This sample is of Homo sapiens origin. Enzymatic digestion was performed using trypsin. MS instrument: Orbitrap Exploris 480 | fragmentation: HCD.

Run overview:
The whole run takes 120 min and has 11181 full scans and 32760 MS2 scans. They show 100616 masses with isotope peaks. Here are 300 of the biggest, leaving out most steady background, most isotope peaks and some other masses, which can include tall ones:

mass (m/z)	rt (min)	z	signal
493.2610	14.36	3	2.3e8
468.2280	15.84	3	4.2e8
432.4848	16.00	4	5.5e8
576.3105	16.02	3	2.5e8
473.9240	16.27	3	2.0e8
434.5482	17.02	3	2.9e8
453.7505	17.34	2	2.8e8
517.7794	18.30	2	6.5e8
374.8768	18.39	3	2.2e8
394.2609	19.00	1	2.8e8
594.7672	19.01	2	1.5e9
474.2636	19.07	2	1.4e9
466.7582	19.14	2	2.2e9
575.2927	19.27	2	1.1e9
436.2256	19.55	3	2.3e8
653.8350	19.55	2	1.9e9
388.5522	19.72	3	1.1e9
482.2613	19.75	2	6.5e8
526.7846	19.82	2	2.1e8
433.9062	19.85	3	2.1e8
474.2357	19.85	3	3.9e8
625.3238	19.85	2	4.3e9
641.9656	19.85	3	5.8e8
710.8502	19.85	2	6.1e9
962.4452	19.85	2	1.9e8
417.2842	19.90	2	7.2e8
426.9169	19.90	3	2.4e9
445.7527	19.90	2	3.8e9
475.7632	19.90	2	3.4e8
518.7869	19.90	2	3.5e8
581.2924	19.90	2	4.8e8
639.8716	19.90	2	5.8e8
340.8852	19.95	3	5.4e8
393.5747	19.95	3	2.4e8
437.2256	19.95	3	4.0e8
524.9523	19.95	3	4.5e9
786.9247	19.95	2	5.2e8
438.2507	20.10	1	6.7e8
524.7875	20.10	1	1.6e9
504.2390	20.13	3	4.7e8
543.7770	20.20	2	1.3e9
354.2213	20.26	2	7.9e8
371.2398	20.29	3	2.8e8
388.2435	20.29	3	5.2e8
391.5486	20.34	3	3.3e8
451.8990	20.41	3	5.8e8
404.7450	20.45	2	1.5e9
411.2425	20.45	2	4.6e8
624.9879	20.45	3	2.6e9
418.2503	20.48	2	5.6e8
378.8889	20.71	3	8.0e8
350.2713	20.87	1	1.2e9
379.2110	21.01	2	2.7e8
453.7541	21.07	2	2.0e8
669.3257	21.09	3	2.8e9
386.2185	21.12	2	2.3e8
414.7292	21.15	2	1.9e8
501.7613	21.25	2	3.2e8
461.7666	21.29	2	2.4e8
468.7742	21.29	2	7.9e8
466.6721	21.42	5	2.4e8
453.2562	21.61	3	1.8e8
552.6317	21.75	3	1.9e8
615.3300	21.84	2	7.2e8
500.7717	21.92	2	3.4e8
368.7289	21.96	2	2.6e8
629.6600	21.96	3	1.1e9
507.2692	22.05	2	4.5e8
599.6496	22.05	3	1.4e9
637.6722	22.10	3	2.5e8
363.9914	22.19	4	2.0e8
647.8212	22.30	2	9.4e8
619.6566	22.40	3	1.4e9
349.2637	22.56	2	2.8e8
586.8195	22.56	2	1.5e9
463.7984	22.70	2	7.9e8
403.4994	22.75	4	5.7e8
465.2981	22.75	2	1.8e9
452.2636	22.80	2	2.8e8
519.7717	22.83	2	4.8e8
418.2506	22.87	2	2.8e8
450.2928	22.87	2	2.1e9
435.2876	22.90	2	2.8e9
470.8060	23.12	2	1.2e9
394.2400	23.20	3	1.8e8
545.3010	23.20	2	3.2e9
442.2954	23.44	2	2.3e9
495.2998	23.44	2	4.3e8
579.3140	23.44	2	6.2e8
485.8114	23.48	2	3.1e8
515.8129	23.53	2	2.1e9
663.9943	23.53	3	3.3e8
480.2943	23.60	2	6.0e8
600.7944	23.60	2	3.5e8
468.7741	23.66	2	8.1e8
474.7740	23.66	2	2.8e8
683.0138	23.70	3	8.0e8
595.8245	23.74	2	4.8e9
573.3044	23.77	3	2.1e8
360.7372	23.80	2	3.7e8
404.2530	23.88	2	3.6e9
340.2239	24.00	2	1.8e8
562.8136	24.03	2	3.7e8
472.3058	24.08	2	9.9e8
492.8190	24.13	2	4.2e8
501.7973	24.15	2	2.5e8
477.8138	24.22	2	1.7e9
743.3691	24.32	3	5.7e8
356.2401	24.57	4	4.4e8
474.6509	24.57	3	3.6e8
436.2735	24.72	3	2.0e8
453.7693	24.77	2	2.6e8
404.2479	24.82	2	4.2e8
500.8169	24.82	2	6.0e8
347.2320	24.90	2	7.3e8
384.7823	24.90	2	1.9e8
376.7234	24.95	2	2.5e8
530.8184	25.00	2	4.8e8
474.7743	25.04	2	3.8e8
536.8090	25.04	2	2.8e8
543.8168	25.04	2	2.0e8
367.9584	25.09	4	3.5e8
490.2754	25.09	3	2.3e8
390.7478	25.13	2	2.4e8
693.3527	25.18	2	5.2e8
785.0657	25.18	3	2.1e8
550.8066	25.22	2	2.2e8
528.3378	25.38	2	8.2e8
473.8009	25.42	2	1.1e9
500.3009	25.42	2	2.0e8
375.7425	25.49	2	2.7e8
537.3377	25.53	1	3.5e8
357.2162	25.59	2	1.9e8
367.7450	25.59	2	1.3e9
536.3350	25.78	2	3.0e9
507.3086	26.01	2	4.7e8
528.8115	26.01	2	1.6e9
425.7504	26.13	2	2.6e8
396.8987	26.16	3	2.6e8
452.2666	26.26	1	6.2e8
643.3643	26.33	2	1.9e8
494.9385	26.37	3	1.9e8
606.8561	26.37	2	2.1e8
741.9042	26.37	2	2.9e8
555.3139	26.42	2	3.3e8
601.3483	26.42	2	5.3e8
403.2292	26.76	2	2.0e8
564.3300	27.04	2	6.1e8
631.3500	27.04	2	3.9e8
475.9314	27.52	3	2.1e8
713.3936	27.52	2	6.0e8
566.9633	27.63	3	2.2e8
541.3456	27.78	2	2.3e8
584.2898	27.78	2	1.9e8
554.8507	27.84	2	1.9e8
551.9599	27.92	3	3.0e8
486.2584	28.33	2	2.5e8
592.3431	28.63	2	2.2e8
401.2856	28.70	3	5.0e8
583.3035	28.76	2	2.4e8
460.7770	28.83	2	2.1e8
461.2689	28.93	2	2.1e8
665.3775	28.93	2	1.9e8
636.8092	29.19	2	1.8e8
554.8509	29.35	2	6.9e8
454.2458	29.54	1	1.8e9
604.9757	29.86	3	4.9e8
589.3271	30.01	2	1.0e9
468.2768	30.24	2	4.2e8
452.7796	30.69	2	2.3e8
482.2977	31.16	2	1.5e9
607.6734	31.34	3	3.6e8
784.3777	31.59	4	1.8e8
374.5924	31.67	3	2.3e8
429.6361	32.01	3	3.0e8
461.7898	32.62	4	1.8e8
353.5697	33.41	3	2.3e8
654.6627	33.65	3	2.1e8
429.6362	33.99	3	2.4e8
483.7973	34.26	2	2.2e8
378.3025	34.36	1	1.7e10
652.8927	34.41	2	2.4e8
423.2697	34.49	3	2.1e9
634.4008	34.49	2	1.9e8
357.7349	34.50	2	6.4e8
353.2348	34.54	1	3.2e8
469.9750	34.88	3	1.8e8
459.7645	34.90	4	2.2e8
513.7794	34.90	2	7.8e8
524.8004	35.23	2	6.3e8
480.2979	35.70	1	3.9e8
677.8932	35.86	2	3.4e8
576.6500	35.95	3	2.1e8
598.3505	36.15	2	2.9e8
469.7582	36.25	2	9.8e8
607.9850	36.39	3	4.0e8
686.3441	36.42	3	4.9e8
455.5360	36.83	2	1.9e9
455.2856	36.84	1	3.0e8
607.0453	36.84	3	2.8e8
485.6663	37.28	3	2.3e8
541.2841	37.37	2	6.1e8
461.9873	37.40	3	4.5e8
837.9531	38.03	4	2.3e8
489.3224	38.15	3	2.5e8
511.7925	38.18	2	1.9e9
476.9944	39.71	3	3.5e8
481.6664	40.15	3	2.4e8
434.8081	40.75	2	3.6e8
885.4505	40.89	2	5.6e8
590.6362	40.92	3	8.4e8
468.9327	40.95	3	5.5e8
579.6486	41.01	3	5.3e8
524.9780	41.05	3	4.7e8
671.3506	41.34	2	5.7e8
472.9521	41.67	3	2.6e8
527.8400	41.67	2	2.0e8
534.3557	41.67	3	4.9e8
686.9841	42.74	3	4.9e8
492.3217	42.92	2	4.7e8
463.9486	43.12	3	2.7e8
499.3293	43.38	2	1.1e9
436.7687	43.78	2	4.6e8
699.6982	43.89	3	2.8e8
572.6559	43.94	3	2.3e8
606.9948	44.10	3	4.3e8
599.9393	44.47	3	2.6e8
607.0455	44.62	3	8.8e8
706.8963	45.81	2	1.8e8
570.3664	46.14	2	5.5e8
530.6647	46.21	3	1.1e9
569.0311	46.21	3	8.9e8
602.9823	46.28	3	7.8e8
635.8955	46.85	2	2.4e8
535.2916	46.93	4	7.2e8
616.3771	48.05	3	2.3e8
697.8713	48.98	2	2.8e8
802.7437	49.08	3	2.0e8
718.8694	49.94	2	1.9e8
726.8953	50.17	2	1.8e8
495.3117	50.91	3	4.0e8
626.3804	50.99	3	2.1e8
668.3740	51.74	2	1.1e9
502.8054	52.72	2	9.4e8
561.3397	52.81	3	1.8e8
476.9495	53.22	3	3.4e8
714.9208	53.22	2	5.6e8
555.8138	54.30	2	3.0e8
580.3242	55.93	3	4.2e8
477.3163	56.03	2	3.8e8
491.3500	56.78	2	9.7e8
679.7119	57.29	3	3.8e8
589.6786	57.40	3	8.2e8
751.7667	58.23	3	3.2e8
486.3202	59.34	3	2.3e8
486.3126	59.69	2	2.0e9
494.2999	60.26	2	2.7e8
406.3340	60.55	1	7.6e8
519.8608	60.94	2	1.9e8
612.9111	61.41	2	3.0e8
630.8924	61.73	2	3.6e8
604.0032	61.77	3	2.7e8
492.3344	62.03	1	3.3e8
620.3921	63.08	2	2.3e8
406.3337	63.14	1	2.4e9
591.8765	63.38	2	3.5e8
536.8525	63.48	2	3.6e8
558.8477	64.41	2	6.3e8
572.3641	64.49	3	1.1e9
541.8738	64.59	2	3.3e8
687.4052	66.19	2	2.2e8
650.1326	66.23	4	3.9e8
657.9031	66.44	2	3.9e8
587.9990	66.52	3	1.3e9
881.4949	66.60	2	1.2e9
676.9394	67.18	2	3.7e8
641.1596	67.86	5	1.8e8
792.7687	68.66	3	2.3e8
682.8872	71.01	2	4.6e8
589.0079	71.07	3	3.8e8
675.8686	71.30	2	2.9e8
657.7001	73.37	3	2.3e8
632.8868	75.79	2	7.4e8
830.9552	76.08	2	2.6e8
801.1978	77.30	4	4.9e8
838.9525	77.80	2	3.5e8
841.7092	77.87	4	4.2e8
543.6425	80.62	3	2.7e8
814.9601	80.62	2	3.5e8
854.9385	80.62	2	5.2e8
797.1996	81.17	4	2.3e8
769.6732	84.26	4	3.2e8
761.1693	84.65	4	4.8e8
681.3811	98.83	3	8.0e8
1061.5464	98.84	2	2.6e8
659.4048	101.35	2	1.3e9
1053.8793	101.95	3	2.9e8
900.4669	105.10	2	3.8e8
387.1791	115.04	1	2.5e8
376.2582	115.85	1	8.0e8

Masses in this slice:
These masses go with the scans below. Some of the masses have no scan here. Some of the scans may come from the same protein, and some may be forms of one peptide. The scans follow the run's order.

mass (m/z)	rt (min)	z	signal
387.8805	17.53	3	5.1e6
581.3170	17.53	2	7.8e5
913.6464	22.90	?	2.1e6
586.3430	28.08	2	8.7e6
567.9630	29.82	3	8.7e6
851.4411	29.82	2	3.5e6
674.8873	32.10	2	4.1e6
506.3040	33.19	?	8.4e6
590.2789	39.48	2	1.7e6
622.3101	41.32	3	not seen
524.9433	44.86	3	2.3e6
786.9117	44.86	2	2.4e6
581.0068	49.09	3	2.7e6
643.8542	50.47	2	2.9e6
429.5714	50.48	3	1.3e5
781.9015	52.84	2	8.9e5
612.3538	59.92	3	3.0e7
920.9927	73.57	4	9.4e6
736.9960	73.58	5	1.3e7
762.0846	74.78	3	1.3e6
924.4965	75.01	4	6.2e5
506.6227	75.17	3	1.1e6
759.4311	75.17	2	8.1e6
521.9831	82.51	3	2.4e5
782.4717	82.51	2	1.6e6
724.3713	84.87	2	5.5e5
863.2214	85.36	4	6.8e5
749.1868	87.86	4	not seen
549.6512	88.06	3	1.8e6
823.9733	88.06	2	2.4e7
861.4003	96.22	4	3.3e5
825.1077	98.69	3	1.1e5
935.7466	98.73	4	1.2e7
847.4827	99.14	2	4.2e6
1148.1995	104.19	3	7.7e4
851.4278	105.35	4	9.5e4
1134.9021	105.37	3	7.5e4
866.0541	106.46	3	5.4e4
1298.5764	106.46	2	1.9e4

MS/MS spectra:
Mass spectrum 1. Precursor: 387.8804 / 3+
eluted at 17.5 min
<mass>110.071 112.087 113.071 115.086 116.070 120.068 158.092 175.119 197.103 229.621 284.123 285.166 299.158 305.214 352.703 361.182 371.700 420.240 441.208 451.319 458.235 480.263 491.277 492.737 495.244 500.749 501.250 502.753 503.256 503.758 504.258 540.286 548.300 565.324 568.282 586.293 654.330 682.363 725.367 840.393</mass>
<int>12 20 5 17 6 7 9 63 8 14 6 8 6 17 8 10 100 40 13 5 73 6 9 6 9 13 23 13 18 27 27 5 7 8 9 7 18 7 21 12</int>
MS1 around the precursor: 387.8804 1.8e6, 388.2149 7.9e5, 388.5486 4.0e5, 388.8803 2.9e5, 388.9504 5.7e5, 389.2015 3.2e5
Assigned peaks: 112.09: imm R-NH3, 158.09: y1-NH3+, 175.12: y1+, 229.62: y4++, 284.12: int PGE, 285.17: int AGR, 299.16: y5-NH3++, 305.21: tag ion, 352.70: b4++, 361.18: y3+, 371.70: y7++, 420.24: b1+, 441.21: y4-NH3+, 458.24: y4+, 491.28: b2+, 548.30: b3+, 654.33: y6-NH3+, 725.37: y7-NH3+
Candidates:
  [TMTpro]-DAGRPGER - 99%
Source protein: 182 kDa tankyrase-1-binding protein (TNKS1BP1, Q9C0C2)

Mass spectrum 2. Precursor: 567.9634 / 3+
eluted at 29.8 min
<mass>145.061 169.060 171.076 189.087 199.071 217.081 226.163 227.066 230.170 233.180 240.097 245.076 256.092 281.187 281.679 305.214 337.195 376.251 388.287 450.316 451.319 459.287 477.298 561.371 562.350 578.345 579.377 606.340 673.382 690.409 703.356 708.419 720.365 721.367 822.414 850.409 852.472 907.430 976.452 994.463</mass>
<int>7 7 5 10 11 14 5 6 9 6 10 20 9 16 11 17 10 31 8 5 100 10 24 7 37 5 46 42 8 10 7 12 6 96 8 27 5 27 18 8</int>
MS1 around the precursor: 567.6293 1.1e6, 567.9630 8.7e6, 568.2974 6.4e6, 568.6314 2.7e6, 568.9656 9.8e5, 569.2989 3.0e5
Assigned peaks: 145.06: int GS, 189.09: int SE-CO, 199.07: int SE-H2O, 217.08: int SE, 226.16: y1++, 227.07: int ED-H2O, 245.08: int ED, 281.68: y2-NH3++, 305.21: tag ion, 376.25: b1+, 451.32: y1+, 459.29: b2-H2O+, 477.30: b2+, 561.37: y2-H2O+, 562.35: y2-NH3+, 578.35: a3+, 579.38: y2+, 606.34: b3+, 690.41: y3-H2O+, 703.36: b4-H2O+, 708.42: y3+, 721.37: b4+, 822.41: a5+, 850.41: b5+, 852.47: y5+, 907.43: b6+, 976.45: b7-H2O+, 994.46: b7+
Candidates:
  [TMTpro]-ATEDEGSEQK[TMTpro] - 99%
Source protein: Antithrombin-III (SERPINC1, P01008)

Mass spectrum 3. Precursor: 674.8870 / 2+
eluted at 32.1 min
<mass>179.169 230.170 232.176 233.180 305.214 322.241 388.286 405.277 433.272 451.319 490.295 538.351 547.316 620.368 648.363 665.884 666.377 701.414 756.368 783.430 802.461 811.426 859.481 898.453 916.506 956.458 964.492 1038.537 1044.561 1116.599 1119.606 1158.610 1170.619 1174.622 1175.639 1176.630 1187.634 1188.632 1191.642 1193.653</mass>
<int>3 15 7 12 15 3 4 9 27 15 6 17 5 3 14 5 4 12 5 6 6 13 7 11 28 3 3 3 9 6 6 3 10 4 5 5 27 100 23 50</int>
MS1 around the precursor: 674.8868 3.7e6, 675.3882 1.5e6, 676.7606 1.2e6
Assigned peaks: 305.21: tag ion, 405.28: a1+, 433.27: b1+, 451.32: y1+, 490.30: b2+, 538.35: y2+, 547.32: b3+, 620.37: a4+, 648.36: b4+, 665.88: precursor-H2O++, 666.38: precursor-NH3++, 701.41: y3+, 783.43: a5+, 802.46: y4+, 811.43: b5+, 859.48: y5+, 898.45: b6+, 916.51: y6+
Candidates:
  [TMTpro]-QGGTYSK[TMTpro] - 99%
Source protein: Fibrinogen gamma chain (FGG, P02679)

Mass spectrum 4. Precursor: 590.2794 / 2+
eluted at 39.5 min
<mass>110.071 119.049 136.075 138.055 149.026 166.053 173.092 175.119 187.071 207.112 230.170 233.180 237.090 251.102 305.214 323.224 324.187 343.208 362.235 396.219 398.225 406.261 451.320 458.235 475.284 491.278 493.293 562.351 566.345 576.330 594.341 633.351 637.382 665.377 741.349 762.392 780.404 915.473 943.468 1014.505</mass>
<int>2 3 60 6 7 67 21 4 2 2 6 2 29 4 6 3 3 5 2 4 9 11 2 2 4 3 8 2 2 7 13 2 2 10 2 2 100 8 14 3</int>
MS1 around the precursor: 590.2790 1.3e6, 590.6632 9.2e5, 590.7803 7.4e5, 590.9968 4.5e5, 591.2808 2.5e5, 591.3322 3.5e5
Assigned peaks: 136.08: imm Y, 166.05: y1+, 173.09: y2-CH4SO+, 187.07: int AD, 237.09: y2+, 305.21: tag ion, 406.26: b1+, 475.28: b2-H2O+, 493.29: b2+, 566.35: a3+, 576.33: b3-H2O+, 594.34: b3+, 637.38: a4+, 665.38: b4+, 762.39: b5-H2O+, 780.40: b5+, 915.47: a6+, 943.47: b6+, 1014.51: b7+
Candidates:
  [TMTpro]-TSTADYAM[Oxidation] - 99%
Source protein: Fibrinogen gamma chain (FGG, P02679)

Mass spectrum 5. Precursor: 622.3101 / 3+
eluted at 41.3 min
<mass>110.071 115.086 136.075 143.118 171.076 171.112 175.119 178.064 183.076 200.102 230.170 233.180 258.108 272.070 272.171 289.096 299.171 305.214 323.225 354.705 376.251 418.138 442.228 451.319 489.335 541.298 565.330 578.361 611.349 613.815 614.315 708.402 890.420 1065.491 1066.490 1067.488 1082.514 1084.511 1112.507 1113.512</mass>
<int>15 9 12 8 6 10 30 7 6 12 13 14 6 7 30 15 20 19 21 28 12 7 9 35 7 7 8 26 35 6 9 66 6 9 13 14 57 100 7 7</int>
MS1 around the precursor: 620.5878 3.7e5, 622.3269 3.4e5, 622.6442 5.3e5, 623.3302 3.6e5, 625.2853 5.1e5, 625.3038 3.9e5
Assigned peaks: 143.12: a2+, 171.11: b2+, 299.17: b3+, 305.21: tag ion, 354.71: y3++, 418.14: int C[Carbamidomethyl]QE, 442.23: int AQLE, 451.32: y1+, 541.30: b5+, 611.35: y2+, 708.40: y3+
Candidates:
  VAQLEAQC[Carbamidomethyl]QEPC[Carbamidomethyl]K[TMTpro] - 99%
Source protein: Fibrinogen gamma chain (FGG, P02679)

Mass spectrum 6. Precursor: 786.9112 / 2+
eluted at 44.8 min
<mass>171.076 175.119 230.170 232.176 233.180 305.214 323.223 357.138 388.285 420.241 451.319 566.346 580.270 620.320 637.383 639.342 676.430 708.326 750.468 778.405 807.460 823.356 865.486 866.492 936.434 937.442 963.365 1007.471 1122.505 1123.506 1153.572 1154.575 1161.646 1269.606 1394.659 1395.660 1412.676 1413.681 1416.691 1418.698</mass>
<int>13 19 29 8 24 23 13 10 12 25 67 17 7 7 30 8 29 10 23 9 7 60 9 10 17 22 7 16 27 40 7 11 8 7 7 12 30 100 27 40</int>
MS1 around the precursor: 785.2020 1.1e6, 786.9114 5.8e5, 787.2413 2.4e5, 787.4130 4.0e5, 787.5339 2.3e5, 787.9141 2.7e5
Assigned peaks: 305.21: tag ion, 420.24: b1+, 451.32: y1+, 566.35: y2+, 580.27: b2+, 637.38: y3+, 708.33: b3+, 750.47: y4+, 778.41: precursor-NH3++, 823.36: b4+, 865.49: y5+, 866.49: y5+ isotope, 936.43: b5+, 1007.47: b6+, 1122.51: b7+, 1153.57: y7+
Candidates:
  [TMTpro]-DC[Carbamidomethyl]QDIAN[Deamidated]K[TMTpro] - 99%
Source protein: Fibrinogen gamma chain (FGG, P02679)

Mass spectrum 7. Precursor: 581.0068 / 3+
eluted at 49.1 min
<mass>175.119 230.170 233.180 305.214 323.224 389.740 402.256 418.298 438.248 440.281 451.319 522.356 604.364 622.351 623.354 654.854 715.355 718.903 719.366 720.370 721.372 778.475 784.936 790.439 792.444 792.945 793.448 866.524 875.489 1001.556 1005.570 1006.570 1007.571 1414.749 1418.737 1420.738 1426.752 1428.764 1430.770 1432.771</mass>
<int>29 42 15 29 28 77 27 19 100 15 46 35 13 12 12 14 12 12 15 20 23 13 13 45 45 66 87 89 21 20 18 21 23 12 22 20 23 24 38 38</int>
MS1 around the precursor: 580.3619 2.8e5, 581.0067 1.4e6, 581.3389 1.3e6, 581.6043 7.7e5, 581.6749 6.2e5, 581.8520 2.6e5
Assigned peaks: 305.21: tag ion, 418.30: b1+, 438.25: b5++, 451.32: y1+, 522.36: y2+, 604.36: b3+, 866.52: y6+, 875.49: b5+
Candidates:
  [TMTpro]-LGERN[Deamidated]GSSLAK[TMTpro] - 99%
Source protein: Histone H1.10 (H1-10, Q92522)

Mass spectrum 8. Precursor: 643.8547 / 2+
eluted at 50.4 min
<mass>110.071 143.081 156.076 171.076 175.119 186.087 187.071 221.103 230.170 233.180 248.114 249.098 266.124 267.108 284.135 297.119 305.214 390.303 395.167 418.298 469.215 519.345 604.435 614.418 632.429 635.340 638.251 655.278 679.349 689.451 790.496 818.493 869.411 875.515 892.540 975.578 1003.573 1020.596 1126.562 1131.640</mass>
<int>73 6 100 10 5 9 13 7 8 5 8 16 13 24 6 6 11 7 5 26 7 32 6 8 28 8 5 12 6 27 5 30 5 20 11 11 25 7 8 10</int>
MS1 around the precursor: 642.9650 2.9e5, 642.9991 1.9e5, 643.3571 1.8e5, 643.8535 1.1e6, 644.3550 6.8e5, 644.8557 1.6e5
Assigned peaks: 110.07: imm H, 156.08: y1+, 186.09: int GQ, 187.07: int GE, 266.12: y2-H2O+, 267.11: y2-NH3+, 284.14: y2+, 305.21: tag ion, 390.30: a1+, 395.17: y3-NH3+, 418.30: b1+, 469.22: y4+, 519.35: b2+, 604.44: a3+, 614.42: b3-H2O+, 632.43: b3+, 635.34: precursor-NH3++, 638.25: y6-NH3+, 655.28: y6+, 689.45: b4+, 790.50: a5+, 818.49: b5+, 869.41: y8+, 875.52: b6+, 975.58: a7+, 1003.57: b7+, 1131.64: b8+
Candidates:
  [TMTpro]-LTIGEGQQH - 99%
Source protein: Fibrinogen gamma chain (FGG, P02679)

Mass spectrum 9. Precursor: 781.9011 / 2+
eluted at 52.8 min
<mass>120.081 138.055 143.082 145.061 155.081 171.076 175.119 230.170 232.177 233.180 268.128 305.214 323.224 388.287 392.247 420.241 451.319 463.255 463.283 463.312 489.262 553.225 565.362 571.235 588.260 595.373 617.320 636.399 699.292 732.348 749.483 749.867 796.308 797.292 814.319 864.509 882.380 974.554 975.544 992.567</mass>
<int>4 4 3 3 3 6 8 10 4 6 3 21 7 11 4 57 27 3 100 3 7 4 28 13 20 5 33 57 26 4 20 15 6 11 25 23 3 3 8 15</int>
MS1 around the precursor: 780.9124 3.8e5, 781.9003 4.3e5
Assigned peaks: 305.21: tag ion, 392.25: a1+, 420.24: b1+, 451.32: y1+, 553.23: b2-H2O+, 565.36: y2+, 571.24: b2+, 636.40: y3+, 699.29: b3+, 749.48: y4+, 796.31: b4-H2O+, 797.29: b4-NH3+, 814.32: b4+, 864.51: y5+, 974.55: y6-H2O+, 975.54: y6-NH3+, 992.57: y6+
Candidates:
  [TMTpro]-DC[Trioxidation]QDIANK[TMTpro] - 90%
Source protein: Fibrinogen gamma chain (FGG, P02679)

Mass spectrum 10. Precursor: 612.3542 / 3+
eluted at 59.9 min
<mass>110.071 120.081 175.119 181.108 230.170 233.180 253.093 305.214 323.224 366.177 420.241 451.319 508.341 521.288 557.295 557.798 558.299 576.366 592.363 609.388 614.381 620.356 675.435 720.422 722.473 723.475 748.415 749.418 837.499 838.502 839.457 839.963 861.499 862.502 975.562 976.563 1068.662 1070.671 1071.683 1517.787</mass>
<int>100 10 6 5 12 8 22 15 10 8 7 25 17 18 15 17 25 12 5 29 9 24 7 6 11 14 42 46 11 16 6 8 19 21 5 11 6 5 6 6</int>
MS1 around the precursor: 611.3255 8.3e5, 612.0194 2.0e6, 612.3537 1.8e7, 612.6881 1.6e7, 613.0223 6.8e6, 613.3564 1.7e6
Assigned peaks: 110.07: imm H, 253.09: int HD, 305.21: tag ion, 366.18: int IHD, 420.24: b1+, 451.32: y1+, 508.34: y2+, 521.29: b2+, 557.30: b7++, 557.80: b7++ isotope, 592.36: a3+, 609.39: y3+, 620.36: b3+, 720.42: a4+, 722.47: y4+, 748.42: b4+, 837.50: y5+, 861.50: b5+
Candidates:
  [TMTpro]-DTVQIHDITGK[TMTpro] - 99%
Source protein: Fibrinogen gamma chain (FGG, P02679)

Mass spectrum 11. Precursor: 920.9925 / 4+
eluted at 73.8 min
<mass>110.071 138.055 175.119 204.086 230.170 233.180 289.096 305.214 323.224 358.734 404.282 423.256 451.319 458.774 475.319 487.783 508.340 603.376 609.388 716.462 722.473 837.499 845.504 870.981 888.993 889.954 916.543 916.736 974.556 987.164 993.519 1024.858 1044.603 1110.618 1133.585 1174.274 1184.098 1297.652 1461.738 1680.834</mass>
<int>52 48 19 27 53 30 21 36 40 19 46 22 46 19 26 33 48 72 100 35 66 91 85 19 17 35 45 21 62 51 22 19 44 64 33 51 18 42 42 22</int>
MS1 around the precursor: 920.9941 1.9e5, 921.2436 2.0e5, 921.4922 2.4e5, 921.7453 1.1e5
Compared with scan 10, this peptide measures about 1845.90 Da heavier. The peaks in common include scan 10's y1+, y2+, y3+, y4+ and y5+.
Assigned peaks: 110.07: imm H, 289.10: int QC[Carbamidomethyl], 305.21: tag ion, 404.28: b1+, 451.32: y1+, 475.32: b2+, 487.78: y6++, 508.34: y2+, 603.38: b3+, 609.39: y3+, 716.46: b4+, 722.47: y4+, 837.50: y5+, 845.50: b5+, 916.54: b6+, 916.74: precursor-NH3++++, 974.56: y6+, 987.16: b20+++, 1024.86: b21+++, 1044.60: b7+, 1110.62: y14++, 1184.10: b15++, 1297.65: b17++, 1461.74: b10+
Candidates:
  [TMTpro]-VAQLEAQC[Carbamidomethyl]QEPC[Carbamidomethyl]K[TMTpro]DTVQIHDITGK[TMTpro] - 99%
Source protein: Fibrinogen gamma chain (FGG, P02679)

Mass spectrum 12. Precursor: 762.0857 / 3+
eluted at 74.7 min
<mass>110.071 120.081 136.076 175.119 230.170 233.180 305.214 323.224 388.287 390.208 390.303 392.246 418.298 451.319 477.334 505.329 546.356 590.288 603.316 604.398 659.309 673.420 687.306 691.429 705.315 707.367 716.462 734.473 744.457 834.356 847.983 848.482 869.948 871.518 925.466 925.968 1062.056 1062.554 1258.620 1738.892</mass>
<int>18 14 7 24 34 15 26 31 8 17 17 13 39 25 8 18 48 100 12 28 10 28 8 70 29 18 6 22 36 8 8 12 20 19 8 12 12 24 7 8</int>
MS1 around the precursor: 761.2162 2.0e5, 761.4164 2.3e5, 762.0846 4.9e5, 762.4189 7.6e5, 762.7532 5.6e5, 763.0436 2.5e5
Assigned peaks: 120.08: imm F, 175.12: y1+, 305.21: tag ion, 390.21: y3+, 390.30: a1+, 418.30: b1+, 546.36: b2+, 590.29: y5+, 687.31: y6-H2O+, 705.32: y6+, 707.37: y9++, 834.36: y7+, 847.98: b9++, 848.48: b9++ isotope, 869.95: y12++, 871.52: b5+, 925.47: y13-NH3++, 925.97: y13-NH3++ isotope, 1738.89: y12+
Candidates:
  [TMTpro]-LQPLDFK[TMTpro]EN[Deamidated]AEQSR - 99%
Source protein: Antithrombin-III (SERPINC1, P01008)

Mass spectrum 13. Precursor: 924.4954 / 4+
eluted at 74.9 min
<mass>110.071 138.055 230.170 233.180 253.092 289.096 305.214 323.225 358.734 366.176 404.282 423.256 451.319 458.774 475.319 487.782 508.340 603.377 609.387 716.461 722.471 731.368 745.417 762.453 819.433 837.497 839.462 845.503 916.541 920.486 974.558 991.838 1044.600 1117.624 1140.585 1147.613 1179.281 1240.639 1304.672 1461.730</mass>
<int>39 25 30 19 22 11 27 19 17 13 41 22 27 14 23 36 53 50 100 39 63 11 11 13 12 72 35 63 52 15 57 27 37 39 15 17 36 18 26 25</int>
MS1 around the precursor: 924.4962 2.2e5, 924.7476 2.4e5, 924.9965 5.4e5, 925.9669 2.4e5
Assigned peaks: no ion series assigned
Candidates: unidentified

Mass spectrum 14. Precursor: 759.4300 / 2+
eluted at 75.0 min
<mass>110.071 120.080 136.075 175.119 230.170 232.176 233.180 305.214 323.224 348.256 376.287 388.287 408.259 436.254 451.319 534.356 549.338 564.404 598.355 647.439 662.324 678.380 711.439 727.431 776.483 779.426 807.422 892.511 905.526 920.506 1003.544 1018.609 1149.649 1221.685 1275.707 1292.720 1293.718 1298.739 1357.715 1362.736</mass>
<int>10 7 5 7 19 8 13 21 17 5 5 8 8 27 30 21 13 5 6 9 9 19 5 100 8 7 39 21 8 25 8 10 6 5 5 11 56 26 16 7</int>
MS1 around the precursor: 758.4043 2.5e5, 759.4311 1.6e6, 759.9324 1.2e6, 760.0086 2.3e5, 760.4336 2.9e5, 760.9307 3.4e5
Assigned peaks: 305.21: tag ion, 408.26: a1+, 436.25: b1+, 451.32: y1+, 534.36: y2-CH4SO+, 549.34: b2+, 598.36: y2+, 647.44: y3-CH4SO+, 678.38: b3+, 711.44: y3+, 727.43: precursor-CH4SO++, 776.48: y4-CH4SO+, 779.43: a4+, 807.42: b4+, 892.51: a5+, 905.53: y5-CH4SO+, 920.51: b5+, 1003.54: b6-CH4SO+, 1018.61: y6-CH4SO+
Candidates:
  [TMTpro]-MLEEIM[Oxidation]K[TMTpro] - 99%
Source protein: Fibrinogen gamma chain (FGG, P02679)

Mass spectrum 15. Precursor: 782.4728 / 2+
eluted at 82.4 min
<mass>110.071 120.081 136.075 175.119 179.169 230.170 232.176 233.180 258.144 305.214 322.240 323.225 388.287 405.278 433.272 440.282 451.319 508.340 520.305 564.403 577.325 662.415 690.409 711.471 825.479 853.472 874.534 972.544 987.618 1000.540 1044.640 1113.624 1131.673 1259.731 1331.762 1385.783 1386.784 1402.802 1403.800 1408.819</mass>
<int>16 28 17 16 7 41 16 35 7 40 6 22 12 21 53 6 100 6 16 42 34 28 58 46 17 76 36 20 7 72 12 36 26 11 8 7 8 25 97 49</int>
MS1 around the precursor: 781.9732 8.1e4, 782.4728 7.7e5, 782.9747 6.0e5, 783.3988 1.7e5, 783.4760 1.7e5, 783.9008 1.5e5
Assigned peaks: 120.08: imm F, 136.08: imm Y, 258.14: int SGL, 305.21: tag ion, 405.28: a1+, 433.27: b1+, 451.32: y1+, 520.31: b2+, 564.40: y2+, 577.33: b3+, 662.42: a4+, 690.41: b4+, 711.47: y3+, 825.48: a5+, 853.47: b5+, 874.53: y4+, 972.54: a6+, 987.62: y5+, 1000.54: b6+, 1044.64: y6+, 1113.62: b7+, 1131.67: y7+
Candidates:
  [TMTpro]-QSGLYFIK[TMTpro] - 99%
Source protein: Fibrinogen gamma chain (FGG, P02679)

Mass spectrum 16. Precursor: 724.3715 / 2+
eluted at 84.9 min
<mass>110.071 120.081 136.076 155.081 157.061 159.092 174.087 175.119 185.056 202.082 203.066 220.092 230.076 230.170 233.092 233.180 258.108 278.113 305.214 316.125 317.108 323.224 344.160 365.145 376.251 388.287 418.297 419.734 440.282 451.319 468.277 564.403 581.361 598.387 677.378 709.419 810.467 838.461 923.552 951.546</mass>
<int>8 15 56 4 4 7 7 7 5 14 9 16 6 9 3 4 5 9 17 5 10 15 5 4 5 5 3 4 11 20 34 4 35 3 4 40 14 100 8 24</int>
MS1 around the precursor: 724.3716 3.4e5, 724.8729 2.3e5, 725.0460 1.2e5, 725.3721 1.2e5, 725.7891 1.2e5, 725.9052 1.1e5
Assigned peaks: 136.08: imm Y, 202.08: y2-H2O+, 203.07: y2-NH3+, 220.09: y2+, 258.11: int QE, 278.11: int YN, 305.21: tag ion, 316.13: y3-H2O+, 317.11: y3-NH3+, 365.15: int YNS, 440.28: a1+, 468.28: b1+, 581.36: b2+, 709.42: b3+, 810.47: a4+, 838.46: b4+, 923.55: a5+, 951.55: b5+
Candidates:
  [TMTpro]-YLQEIYNSN - 99%
Source protein: Fibrinogen gamma chain (FGG, P02679)

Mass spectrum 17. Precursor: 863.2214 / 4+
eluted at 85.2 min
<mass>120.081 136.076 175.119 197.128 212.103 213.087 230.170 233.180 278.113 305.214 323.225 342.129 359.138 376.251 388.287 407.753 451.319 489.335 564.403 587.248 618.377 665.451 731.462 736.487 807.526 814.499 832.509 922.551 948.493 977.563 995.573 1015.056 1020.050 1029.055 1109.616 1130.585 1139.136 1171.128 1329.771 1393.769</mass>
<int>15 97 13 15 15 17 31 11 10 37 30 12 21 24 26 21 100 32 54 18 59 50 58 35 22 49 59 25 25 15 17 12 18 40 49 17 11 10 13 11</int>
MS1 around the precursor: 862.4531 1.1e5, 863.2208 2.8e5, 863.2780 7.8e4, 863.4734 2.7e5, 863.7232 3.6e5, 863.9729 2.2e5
Assigned peaks: 136.08: imm Y, 212.10: int NP, 213.09: int PD, 278.11: int YN, 305.21: tag ion, 342.13: int PDE, 359.14: int PNM[Oxidation], 376.25: b1+, 451.32: y1+, 489.34: b2+, 564.40: y2+, 587.25: int PNM[Oxidation]ID, 618.38: b3+, 665.45: y3+, 731.46: b4+, 736.49: y4+, 807.53: y5+, 814.50: b5-H2O+, 832.51: b5+, 922.55: y6+, 948.49: int PDESSK[TMTpro], 977.56: b6-H2O+, 995.57: b6+, 1020.05: b13-H2O++, 1029.06: b13++, 1109.62: b7+, 1139.14: y16-CH4SO++, 1171.13: y16++, 1329.77: y10-CH4SO+, 1393.77: y10+
Candidates:
  [TMTpro]-AIQ[Deamidated]LTYNPDESSK[TMTpro]PNM[Oxidation]IDAATLK[TMTpro] - 70%
  [TMTpro]-AIQ[Deamidated]LTYNPDESSK[TMTpro]P[Oxidation]NMIDAATLK[TMTpro] - 25%
Source protein: Fibrinogen gamma chain (FGG, P02679)

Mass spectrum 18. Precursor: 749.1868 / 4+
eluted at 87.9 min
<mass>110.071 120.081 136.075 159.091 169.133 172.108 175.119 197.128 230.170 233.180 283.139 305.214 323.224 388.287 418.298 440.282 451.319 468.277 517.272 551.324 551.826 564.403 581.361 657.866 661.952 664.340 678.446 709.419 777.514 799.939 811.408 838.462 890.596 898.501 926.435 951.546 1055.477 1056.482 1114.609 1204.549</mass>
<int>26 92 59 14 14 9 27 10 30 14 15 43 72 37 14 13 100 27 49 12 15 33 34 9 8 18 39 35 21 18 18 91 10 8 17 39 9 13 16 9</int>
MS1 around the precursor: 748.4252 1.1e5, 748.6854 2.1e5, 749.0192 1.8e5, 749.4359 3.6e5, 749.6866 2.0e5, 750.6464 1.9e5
Relative to scan 16, this peptide measures about 1545.99 Da heavier. The peaks in common include scan 16's b1+, b2+, b3+, b4+ and b5+.
Assigned peaks: 136.08: imm Y, 305.21: tag ion, 440.28: a1+, 451.32: y1+, 468.28: b1+, 564.40: y2+, 581.36: b2+, 661.95: y6++, 678.45: y3+, 709.42: b3+, 777.51: y4+, 838.46: b4+, 890.60: y5+, 951.55: b5+, 1114.61: b6+
Candidates:
  [TMTpro]-YLQEIYNSNNQK[TMTpro]IVNLK[TMTpro] - 99%
Source protein: Fibrinogen gamma chain (FGG, P02679)

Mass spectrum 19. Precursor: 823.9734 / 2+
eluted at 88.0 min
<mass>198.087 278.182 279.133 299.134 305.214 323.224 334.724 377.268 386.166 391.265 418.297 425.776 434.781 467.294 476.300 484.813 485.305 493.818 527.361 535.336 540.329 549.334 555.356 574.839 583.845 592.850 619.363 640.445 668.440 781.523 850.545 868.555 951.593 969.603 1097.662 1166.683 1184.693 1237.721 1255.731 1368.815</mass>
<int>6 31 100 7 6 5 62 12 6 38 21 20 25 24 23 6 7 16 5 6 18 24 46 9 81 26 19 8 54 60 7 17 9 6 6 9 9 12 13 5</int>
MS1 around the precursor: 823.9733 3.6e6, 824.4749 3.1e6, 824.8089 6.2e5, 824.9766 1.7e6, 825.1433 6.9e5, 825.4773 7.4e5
Assigned peaks: 279.13: y2+, 305.21: tag ion, 418.30: b1+, 476.30: b6-H2O++, 485.31: b6++, 527.36: a2+, 540.33: b7-H2O++, 549.33: b7++, 555.36: b2+, 583.85: b8-H2O++, 592.85: b8++, 619.36: b9-H2O++, 640.45: a3+, 668.44: b3+, 781.52: b4+, 850.55: b5-H2O+, 868.56: b5+, 951.59: b6-H2O+, 969.60: b6+, 1097.66: b7+, 1166.68: b8-H2O+, 1184.69: b8+, 1237.72: b9-H2O+, 1255.73: b9+, 1368.82: b10+
Candidates:
  [TMTpro]-IHLISTQSAIPY - 99%
Source protein: Fibrinogen gamma chain (FGG, P02679)

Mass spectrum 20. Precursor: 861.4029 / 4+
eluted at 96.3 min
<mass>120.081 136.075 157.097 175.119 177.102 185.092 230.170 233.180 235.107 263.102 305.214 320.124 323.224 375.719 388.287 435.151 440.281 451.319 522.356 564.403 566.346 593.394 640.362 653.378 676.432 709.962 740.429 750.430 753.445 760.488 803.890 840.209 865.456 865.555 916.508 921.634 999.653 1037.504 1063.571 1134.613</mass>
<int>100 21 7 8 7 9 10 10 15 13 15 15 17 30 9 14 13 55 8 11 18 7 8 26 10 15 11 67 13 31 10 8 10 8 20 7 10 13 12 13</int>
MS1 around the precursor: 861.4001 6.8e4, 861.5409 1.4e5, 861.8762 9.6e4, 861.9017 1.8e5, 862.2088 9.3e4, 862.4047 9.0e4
Assigned peaks: 120.08: imm F, 136.08: imm Y, 157.10: int PS-CO, 185.09: int PS, 235.11: int YA, 263.10: int FD, 305.21: tag ion, 320.12: int FDG, 375.72: y4++, 435.15: int DGFD, 451.32: y1+, 566.35: y2+, 653.38: y3+, 750.43: y4+, 753.45: b4+, 865.46: y5+, 916.51: b5+, 1037.50: y7+, 1063.57: b6+, 1134.61: b7+
Candidates:
  [TMTpro]-LTYAYFAGGDAGDAFDGFDFGDDPSDK[TMTpro] - 90%
Source protein: Fibrinogen gamma chain (FGG, P02679)

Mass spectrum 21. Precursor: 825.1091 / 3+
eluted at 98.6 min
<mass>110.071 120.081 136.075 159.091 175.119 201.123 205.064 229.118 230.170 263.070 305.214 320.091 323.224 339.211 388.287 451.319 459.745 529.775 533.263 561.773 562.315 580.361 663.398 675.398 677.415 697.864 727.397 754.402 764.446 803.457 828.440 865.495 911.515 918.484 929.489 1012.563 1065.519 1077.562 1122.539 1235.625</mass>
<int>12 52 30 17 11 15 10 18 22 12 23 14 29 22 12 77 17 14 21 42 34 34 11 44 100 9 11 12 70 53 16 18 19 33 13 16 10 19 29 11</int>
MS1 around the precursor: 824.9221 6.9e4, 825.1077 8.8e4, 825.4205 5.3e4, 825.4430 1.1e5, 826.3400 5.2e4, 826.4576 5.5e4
Assigned peaks: 120.08: imm F, 201.12: int DL-CO, 205.06: int M[Oxidation]G, 229.12: int DL, 263.07: int DM[Oxidation], 305.21: tag ion, 320.09: int DM[Oxidation]G, 339.21: y3++, 451.32: y1+, 562.32: b2+, 580.36: y2+, 675.40: b3+, 677.42: y3+, 764.45: y4+, 803.46: b4+, 911.52: y5+, 918.48: b5+, 1065.52: b6+, 1122.54: b7+, 1235.63: b8+
Candidates:
  [TMTpro]-EQLQDM[Oxidation]GLVDLFSPEK[TMTpro] - 99%
Source protein: Antithrombin-III (SERPINC1, P01008)

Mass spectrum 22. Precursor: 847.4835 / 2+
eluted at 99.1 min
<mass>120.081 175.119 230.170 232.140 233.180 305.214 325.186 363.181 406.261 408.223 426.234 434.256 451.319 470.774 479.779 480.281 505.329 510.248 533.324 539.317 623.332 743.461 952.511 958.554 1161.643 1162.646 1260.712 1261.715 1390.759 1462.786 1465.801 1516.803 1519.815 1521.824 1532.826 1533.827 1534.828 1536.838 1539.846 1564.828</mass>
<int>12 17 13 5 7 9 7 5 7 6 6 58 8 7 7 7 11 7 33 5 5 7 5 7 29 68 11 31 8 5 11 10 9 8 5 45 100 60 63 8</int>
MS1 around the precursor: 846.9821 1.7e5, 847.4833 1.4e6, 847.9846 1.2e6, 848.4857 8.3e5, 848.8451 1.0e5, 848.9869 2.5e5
Assigned peaks: 120.08: imm F, 175.12: y1+, 232.14: y2+, 305.21: tag ion, 325.19: int PLN, 363.18: y3+, 406.26: a1+, 426.23: int PLNT, 434.26: b1+, 505.33: a2+, 510.25: y4+, 533.32: b2+, 539.32: int PLNTI, 623.33: y5+, 743.46: b4+, 958.55: b6+, 1161.64: y10+, 1260.71: y11+
Candidates:
  [TMTpro]-EVPLNTIIFMGR - 99%
Source protein: Antithrombin-III (SERPINC1, P01008)

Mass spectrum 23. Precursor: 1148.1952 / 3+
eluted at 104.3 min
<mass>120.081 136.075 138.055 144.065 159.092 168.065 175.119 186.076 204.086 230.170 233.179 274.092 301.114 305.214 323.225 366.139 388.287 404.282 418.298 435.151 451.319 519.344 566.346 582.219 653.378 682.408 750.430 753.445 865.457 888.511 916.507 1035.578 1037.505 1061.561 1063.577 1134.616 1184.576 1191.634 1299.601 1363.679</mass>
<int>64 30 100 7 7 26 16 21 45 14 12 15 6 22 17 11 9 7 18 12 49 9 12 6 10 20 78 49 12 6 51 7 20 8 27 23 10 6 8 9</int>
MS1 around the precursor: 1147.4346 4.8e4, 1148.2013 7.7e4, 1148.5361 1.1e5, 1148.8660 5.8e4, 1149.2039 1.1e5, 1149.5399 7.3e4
The same neutral mass as scan 20, at another charge, but 8 min later. Shared peaks include that scan's b6+, b7+, y1+, y2+, y3+, y4+, y5+ and y7+.
Assigned peaks: 120.08: imm F, 136.08: imm Y, 301.11: int AGGD, 305.21: tag ion, 418.30: b1+, 435.15: int DGFD, 451.32: y1+, 519.34: b2+, 566.35: y2+, 653.38: y3+, 682.41: b3+, 750.43: y4+, 753.45: b4+, 865.46: y5+, 888.51: a5+, 916.51: b5+, 1035.58: a6+, 1037.51: y7+, 1063.58: b6+, 1134.62: b7+, 1184.58: y8+, 1191.63: b8+, 1299.60: y9+, 1363.68: b10+
Candidates:
  [TMTpro]-LTYAYFAGGDAGDAFDGFDFGDDPSDK[TMTpro] - 99%
Source protein: Fibrinogen gamma chain (FGG, P02679)

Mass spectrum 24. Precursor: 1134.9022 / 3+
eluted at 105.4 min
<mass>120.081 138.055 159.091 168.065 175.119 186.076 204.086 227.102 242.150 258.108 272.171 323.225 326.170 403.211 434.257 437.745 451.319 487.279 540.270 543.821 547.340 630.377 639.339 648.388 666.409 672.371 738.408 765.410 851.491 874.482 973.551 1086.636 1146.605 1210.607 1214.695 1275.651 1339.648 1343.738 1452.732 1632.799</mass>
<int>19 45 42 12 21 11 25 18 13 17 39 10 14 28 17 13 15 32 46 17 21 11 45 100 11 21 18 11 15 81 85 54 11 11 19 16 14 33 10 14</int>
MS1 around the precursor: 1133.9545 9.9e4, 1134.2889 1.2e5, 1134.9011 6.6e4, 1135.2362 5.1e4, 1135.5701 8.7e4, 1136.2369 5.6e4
Assigned peaks: 159.09: imm W, 175.12: y1+, 227.10: int PE, 242.15: int LQ, 258.11: int QE, 272.17: y2+, 326.17: int PEV, 403.21: y3+, 434.26: b1+, 540.27: y4+, 547.34: b2+, 630.38: b3-H2O+, 639.34: y5+, 648.39: b3+, 738.41: y6+, 851.49: y7+, 874.48: b5+, 973.55: b6+, 1086.64: b7+, 1210.61: y10-CH4SO+, 1214.70: b8+, 1339.65: y11-CH4SO+, 1343.74: b9+, 1452.73: y12-CH4SO+
Candidates:
  [TMTpro]-ELTPEVLQEWLDELEEM[Oxidation]M[Oxidation]LVVHMPR - 99%
Source protein: Antithrombin-III (SERPINC1, P01008)

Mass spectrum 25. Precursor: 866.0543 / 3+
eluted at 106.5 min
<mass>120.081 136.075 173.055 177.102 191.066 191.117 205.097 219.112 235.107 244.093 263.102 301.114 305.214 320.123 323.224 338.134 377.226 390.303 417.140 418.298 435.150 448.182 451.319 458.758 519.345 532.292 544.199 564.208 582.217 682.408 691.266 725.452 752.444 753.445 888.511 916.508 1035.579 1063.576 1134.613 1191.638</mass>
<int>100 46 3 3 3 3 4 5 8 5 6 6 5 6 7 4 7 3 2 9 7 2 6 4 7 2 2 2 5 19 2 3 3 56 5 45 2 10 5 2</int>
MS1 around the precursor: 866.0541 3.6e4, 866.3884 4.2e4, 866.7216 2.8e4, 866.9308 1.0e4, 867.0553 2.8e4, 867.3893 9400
Against scan 23, this peptide measures about 846.42 Da lighter. Shared peaks include scan 23's b1+, b2+, b3+, b4+, b5+, b6+, b7+ and b8+.
Assigned peaks: 120.08: imm F, 136.08: imm Y, 173.06: y2-H2O+, 177.10: int GF-CO, 191.07: y2+, 191.12: int FA-CO, 205.10: int GF, 219.11: int FA, 235.11: int YA, 244.09: int GDA, 263.10: int FD, 301.11: int AGGD, 305.21: tag ion, 320.12: y3-H2O+, 338.13: y3+, 390.30: a1+, 418.30: b1+, 435.15: y4-H2O+, 519.35: b2+, 582.22: y5-H2O+, 682.41: b3+, 725.45: a4+, 753.45: b4+, 888.51: a5+, 916.51: b5+, 1035.58: a6+, 1063.58: b6+, 1134.61: b7+, 1191.64: b8+
Candidates:
  [TMTpro]-LTYAYFAGGDAGDAFDGFDFGD - 90%
Source protein: Fibrinogen gamma chain (FGG, P02679)

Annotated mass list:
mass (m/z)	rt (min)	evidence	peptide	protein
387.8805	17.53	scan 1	[TMTpro]-DAGRPGER	TNKS1BP1
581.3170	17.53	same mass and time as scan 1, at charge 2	[TMTpro]-DAGRPGER	TNKS1BP1
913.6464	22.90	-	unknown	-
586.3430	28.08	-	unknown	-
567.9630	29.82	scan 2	[TMTpro]-ATEDEGSEQK[TMTpro]	SERPINC1
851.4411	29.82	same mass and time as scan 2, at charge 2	[TMTpro]-ATEDEGSEQK[TMTpro]	SERPINC1
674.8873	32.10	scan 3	[TMTpro]-QGGTYSK[TMTpro]	FGG
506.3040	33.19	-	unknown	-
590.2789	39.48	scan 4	[TMTpro]-TSTADYAM[Oxidation]	FGG
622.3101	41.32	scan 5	VAQLEAQC[Carbamidomethyl]QEPC[Carbamidomethyl]K[TMTpro]	FGG
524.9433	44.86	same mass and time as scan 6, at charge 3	[TMTpro]-DC[Carbamidomethyl]QDIAN[Deamidated]K[TMTpro]	FGG
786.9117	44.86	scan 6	[TMTpro]-DC[Carbamidomethyl]QDIAN[Deamidated]K[TMTpro]	FGG
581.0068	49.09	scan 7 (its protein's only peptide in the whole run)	[TMTpro]-LGERN[Deamidated]GSSLAK[TMTpro]	H1-10 (rests on one peptide)
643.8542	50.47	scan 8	[TMTpro]-LTIGEGQQH	FGG
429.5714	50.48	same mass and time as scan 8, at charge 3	[TMTpro]-LTIGEGQQH	FGG
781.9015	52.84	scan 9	[TMTpro]-DC[Trioxidation]QDIANK[TMTpro]	FGG
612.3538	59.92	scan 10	[TMTpro]-DTVQIHDITGK[TMTpro]	FGG
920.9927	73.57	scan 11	[TMTpro]-VAQLEAQC[Carbamidomethyl]QEPC[Carbamidomethyl]K[TMTpro]DTVQIHDITGK[TMTpro]	FGG
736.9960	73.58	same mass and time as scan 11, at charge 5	[TMTpro]-VAQLEAQC[Carbamidomethyl]QEPC[Carbamidomethyl]K[TMTpro]DTVQIHDITGK[TMTpro]	FGG
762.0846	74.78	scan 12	[TMTpro]-LQPLDFK[TMTpro]EN[Deamidated]AEQSR	SERPINC1
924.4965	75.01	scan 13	unknown	-
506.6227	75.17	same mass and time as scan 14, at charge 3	[TMTpro]-MLEEIM[Oxidation]K[TMTpro]	FGG
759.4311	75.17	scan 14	[TMTpro]-MLEEIM[Oxidation]K[TMTpro]	FGG
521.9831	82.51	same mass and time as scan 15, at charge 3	[TMTpro]-QSGLYFIK[TMTpro]	FGG
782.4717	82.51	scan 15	[TMTpro]-QSGLYFIK[TMTpro]	FGG
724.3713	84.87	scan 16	[TMTpro]-YLQEIYNSN	FGG
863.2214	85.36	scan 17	[TMTpro]-AIQ[Deamidated]LTYNPDESSK[TMTpro]PNM[Oxidation]IDAATLK[TMTpro] (site uncertain)	FGG
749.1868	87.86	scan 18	[TMTpro]-YLQEIYNSNNQK[TMTpro]IVNLK[TMTpro]	FGG
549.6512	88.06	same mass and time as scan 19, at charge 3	[TMTpro]-IHLISTQSAIPY	FGG
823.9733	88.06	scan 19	[TMTpro]-IHLISTQSAIPY	FGG
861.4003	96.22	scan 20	[TMTpro]-LTYAYFAGGDAGDAFDGFDFGDDPSDK[TMTpro]	FGG
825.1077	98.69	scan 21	[TMTpro]-EQLQDM[Oxidation]GLVDLFSPEK[TMTpro]	SERPINC1
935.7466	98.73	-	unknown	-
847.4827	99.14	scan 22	[TMTpro]-EVPLNTIIFMGR	SERPINC1
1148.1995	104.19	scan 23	[TMTpro]-LTYAYFAGGDAGDAFDGFDFGDDPSDK[TMTpro]	FGG
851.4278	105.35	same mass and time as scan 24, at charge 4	[TMTpro]-ELTPEVLQEWLDELEEM[Oxidation]M[Oxidation]LVVHMPR	SERPINC1
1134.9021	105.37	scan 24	[TMTpro]-ELTPEVLQEWLDELEEM[Oxidation]M[Oxidation]LVVHMPR	SERPINC1
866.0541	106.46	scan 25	[TMTpro]-LTYAYFAGGDAGDAFDGFDFGD	FGG
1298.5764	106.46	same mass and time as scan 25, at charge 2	[TMTpro]-LTYAYFAGGDAGDAFDGFDFGD	FGG

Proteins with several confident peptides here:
- Scans 2, 12, 21, 22 and 24: 5 peptides of Antithrombin-III (SERPINC1, P01008). These scans cover residues 62-71, 202-215, 330-354, 365-380 and 446-457 of its 464 residues.
- Scans 3, 4, 5, 6, 8, 9, 10, 11, 14, 15, 16, 17, 18, 19, 20, 23 and 25: 15 peptides of Fibrinogen gamma chain (FGG, P02679). These scans cover residues 89-111, 115-121, 135-151, 154-185, 189-196, 259-270, 283-290, 302-328, 376-382 and 418-426 of its 453 residues.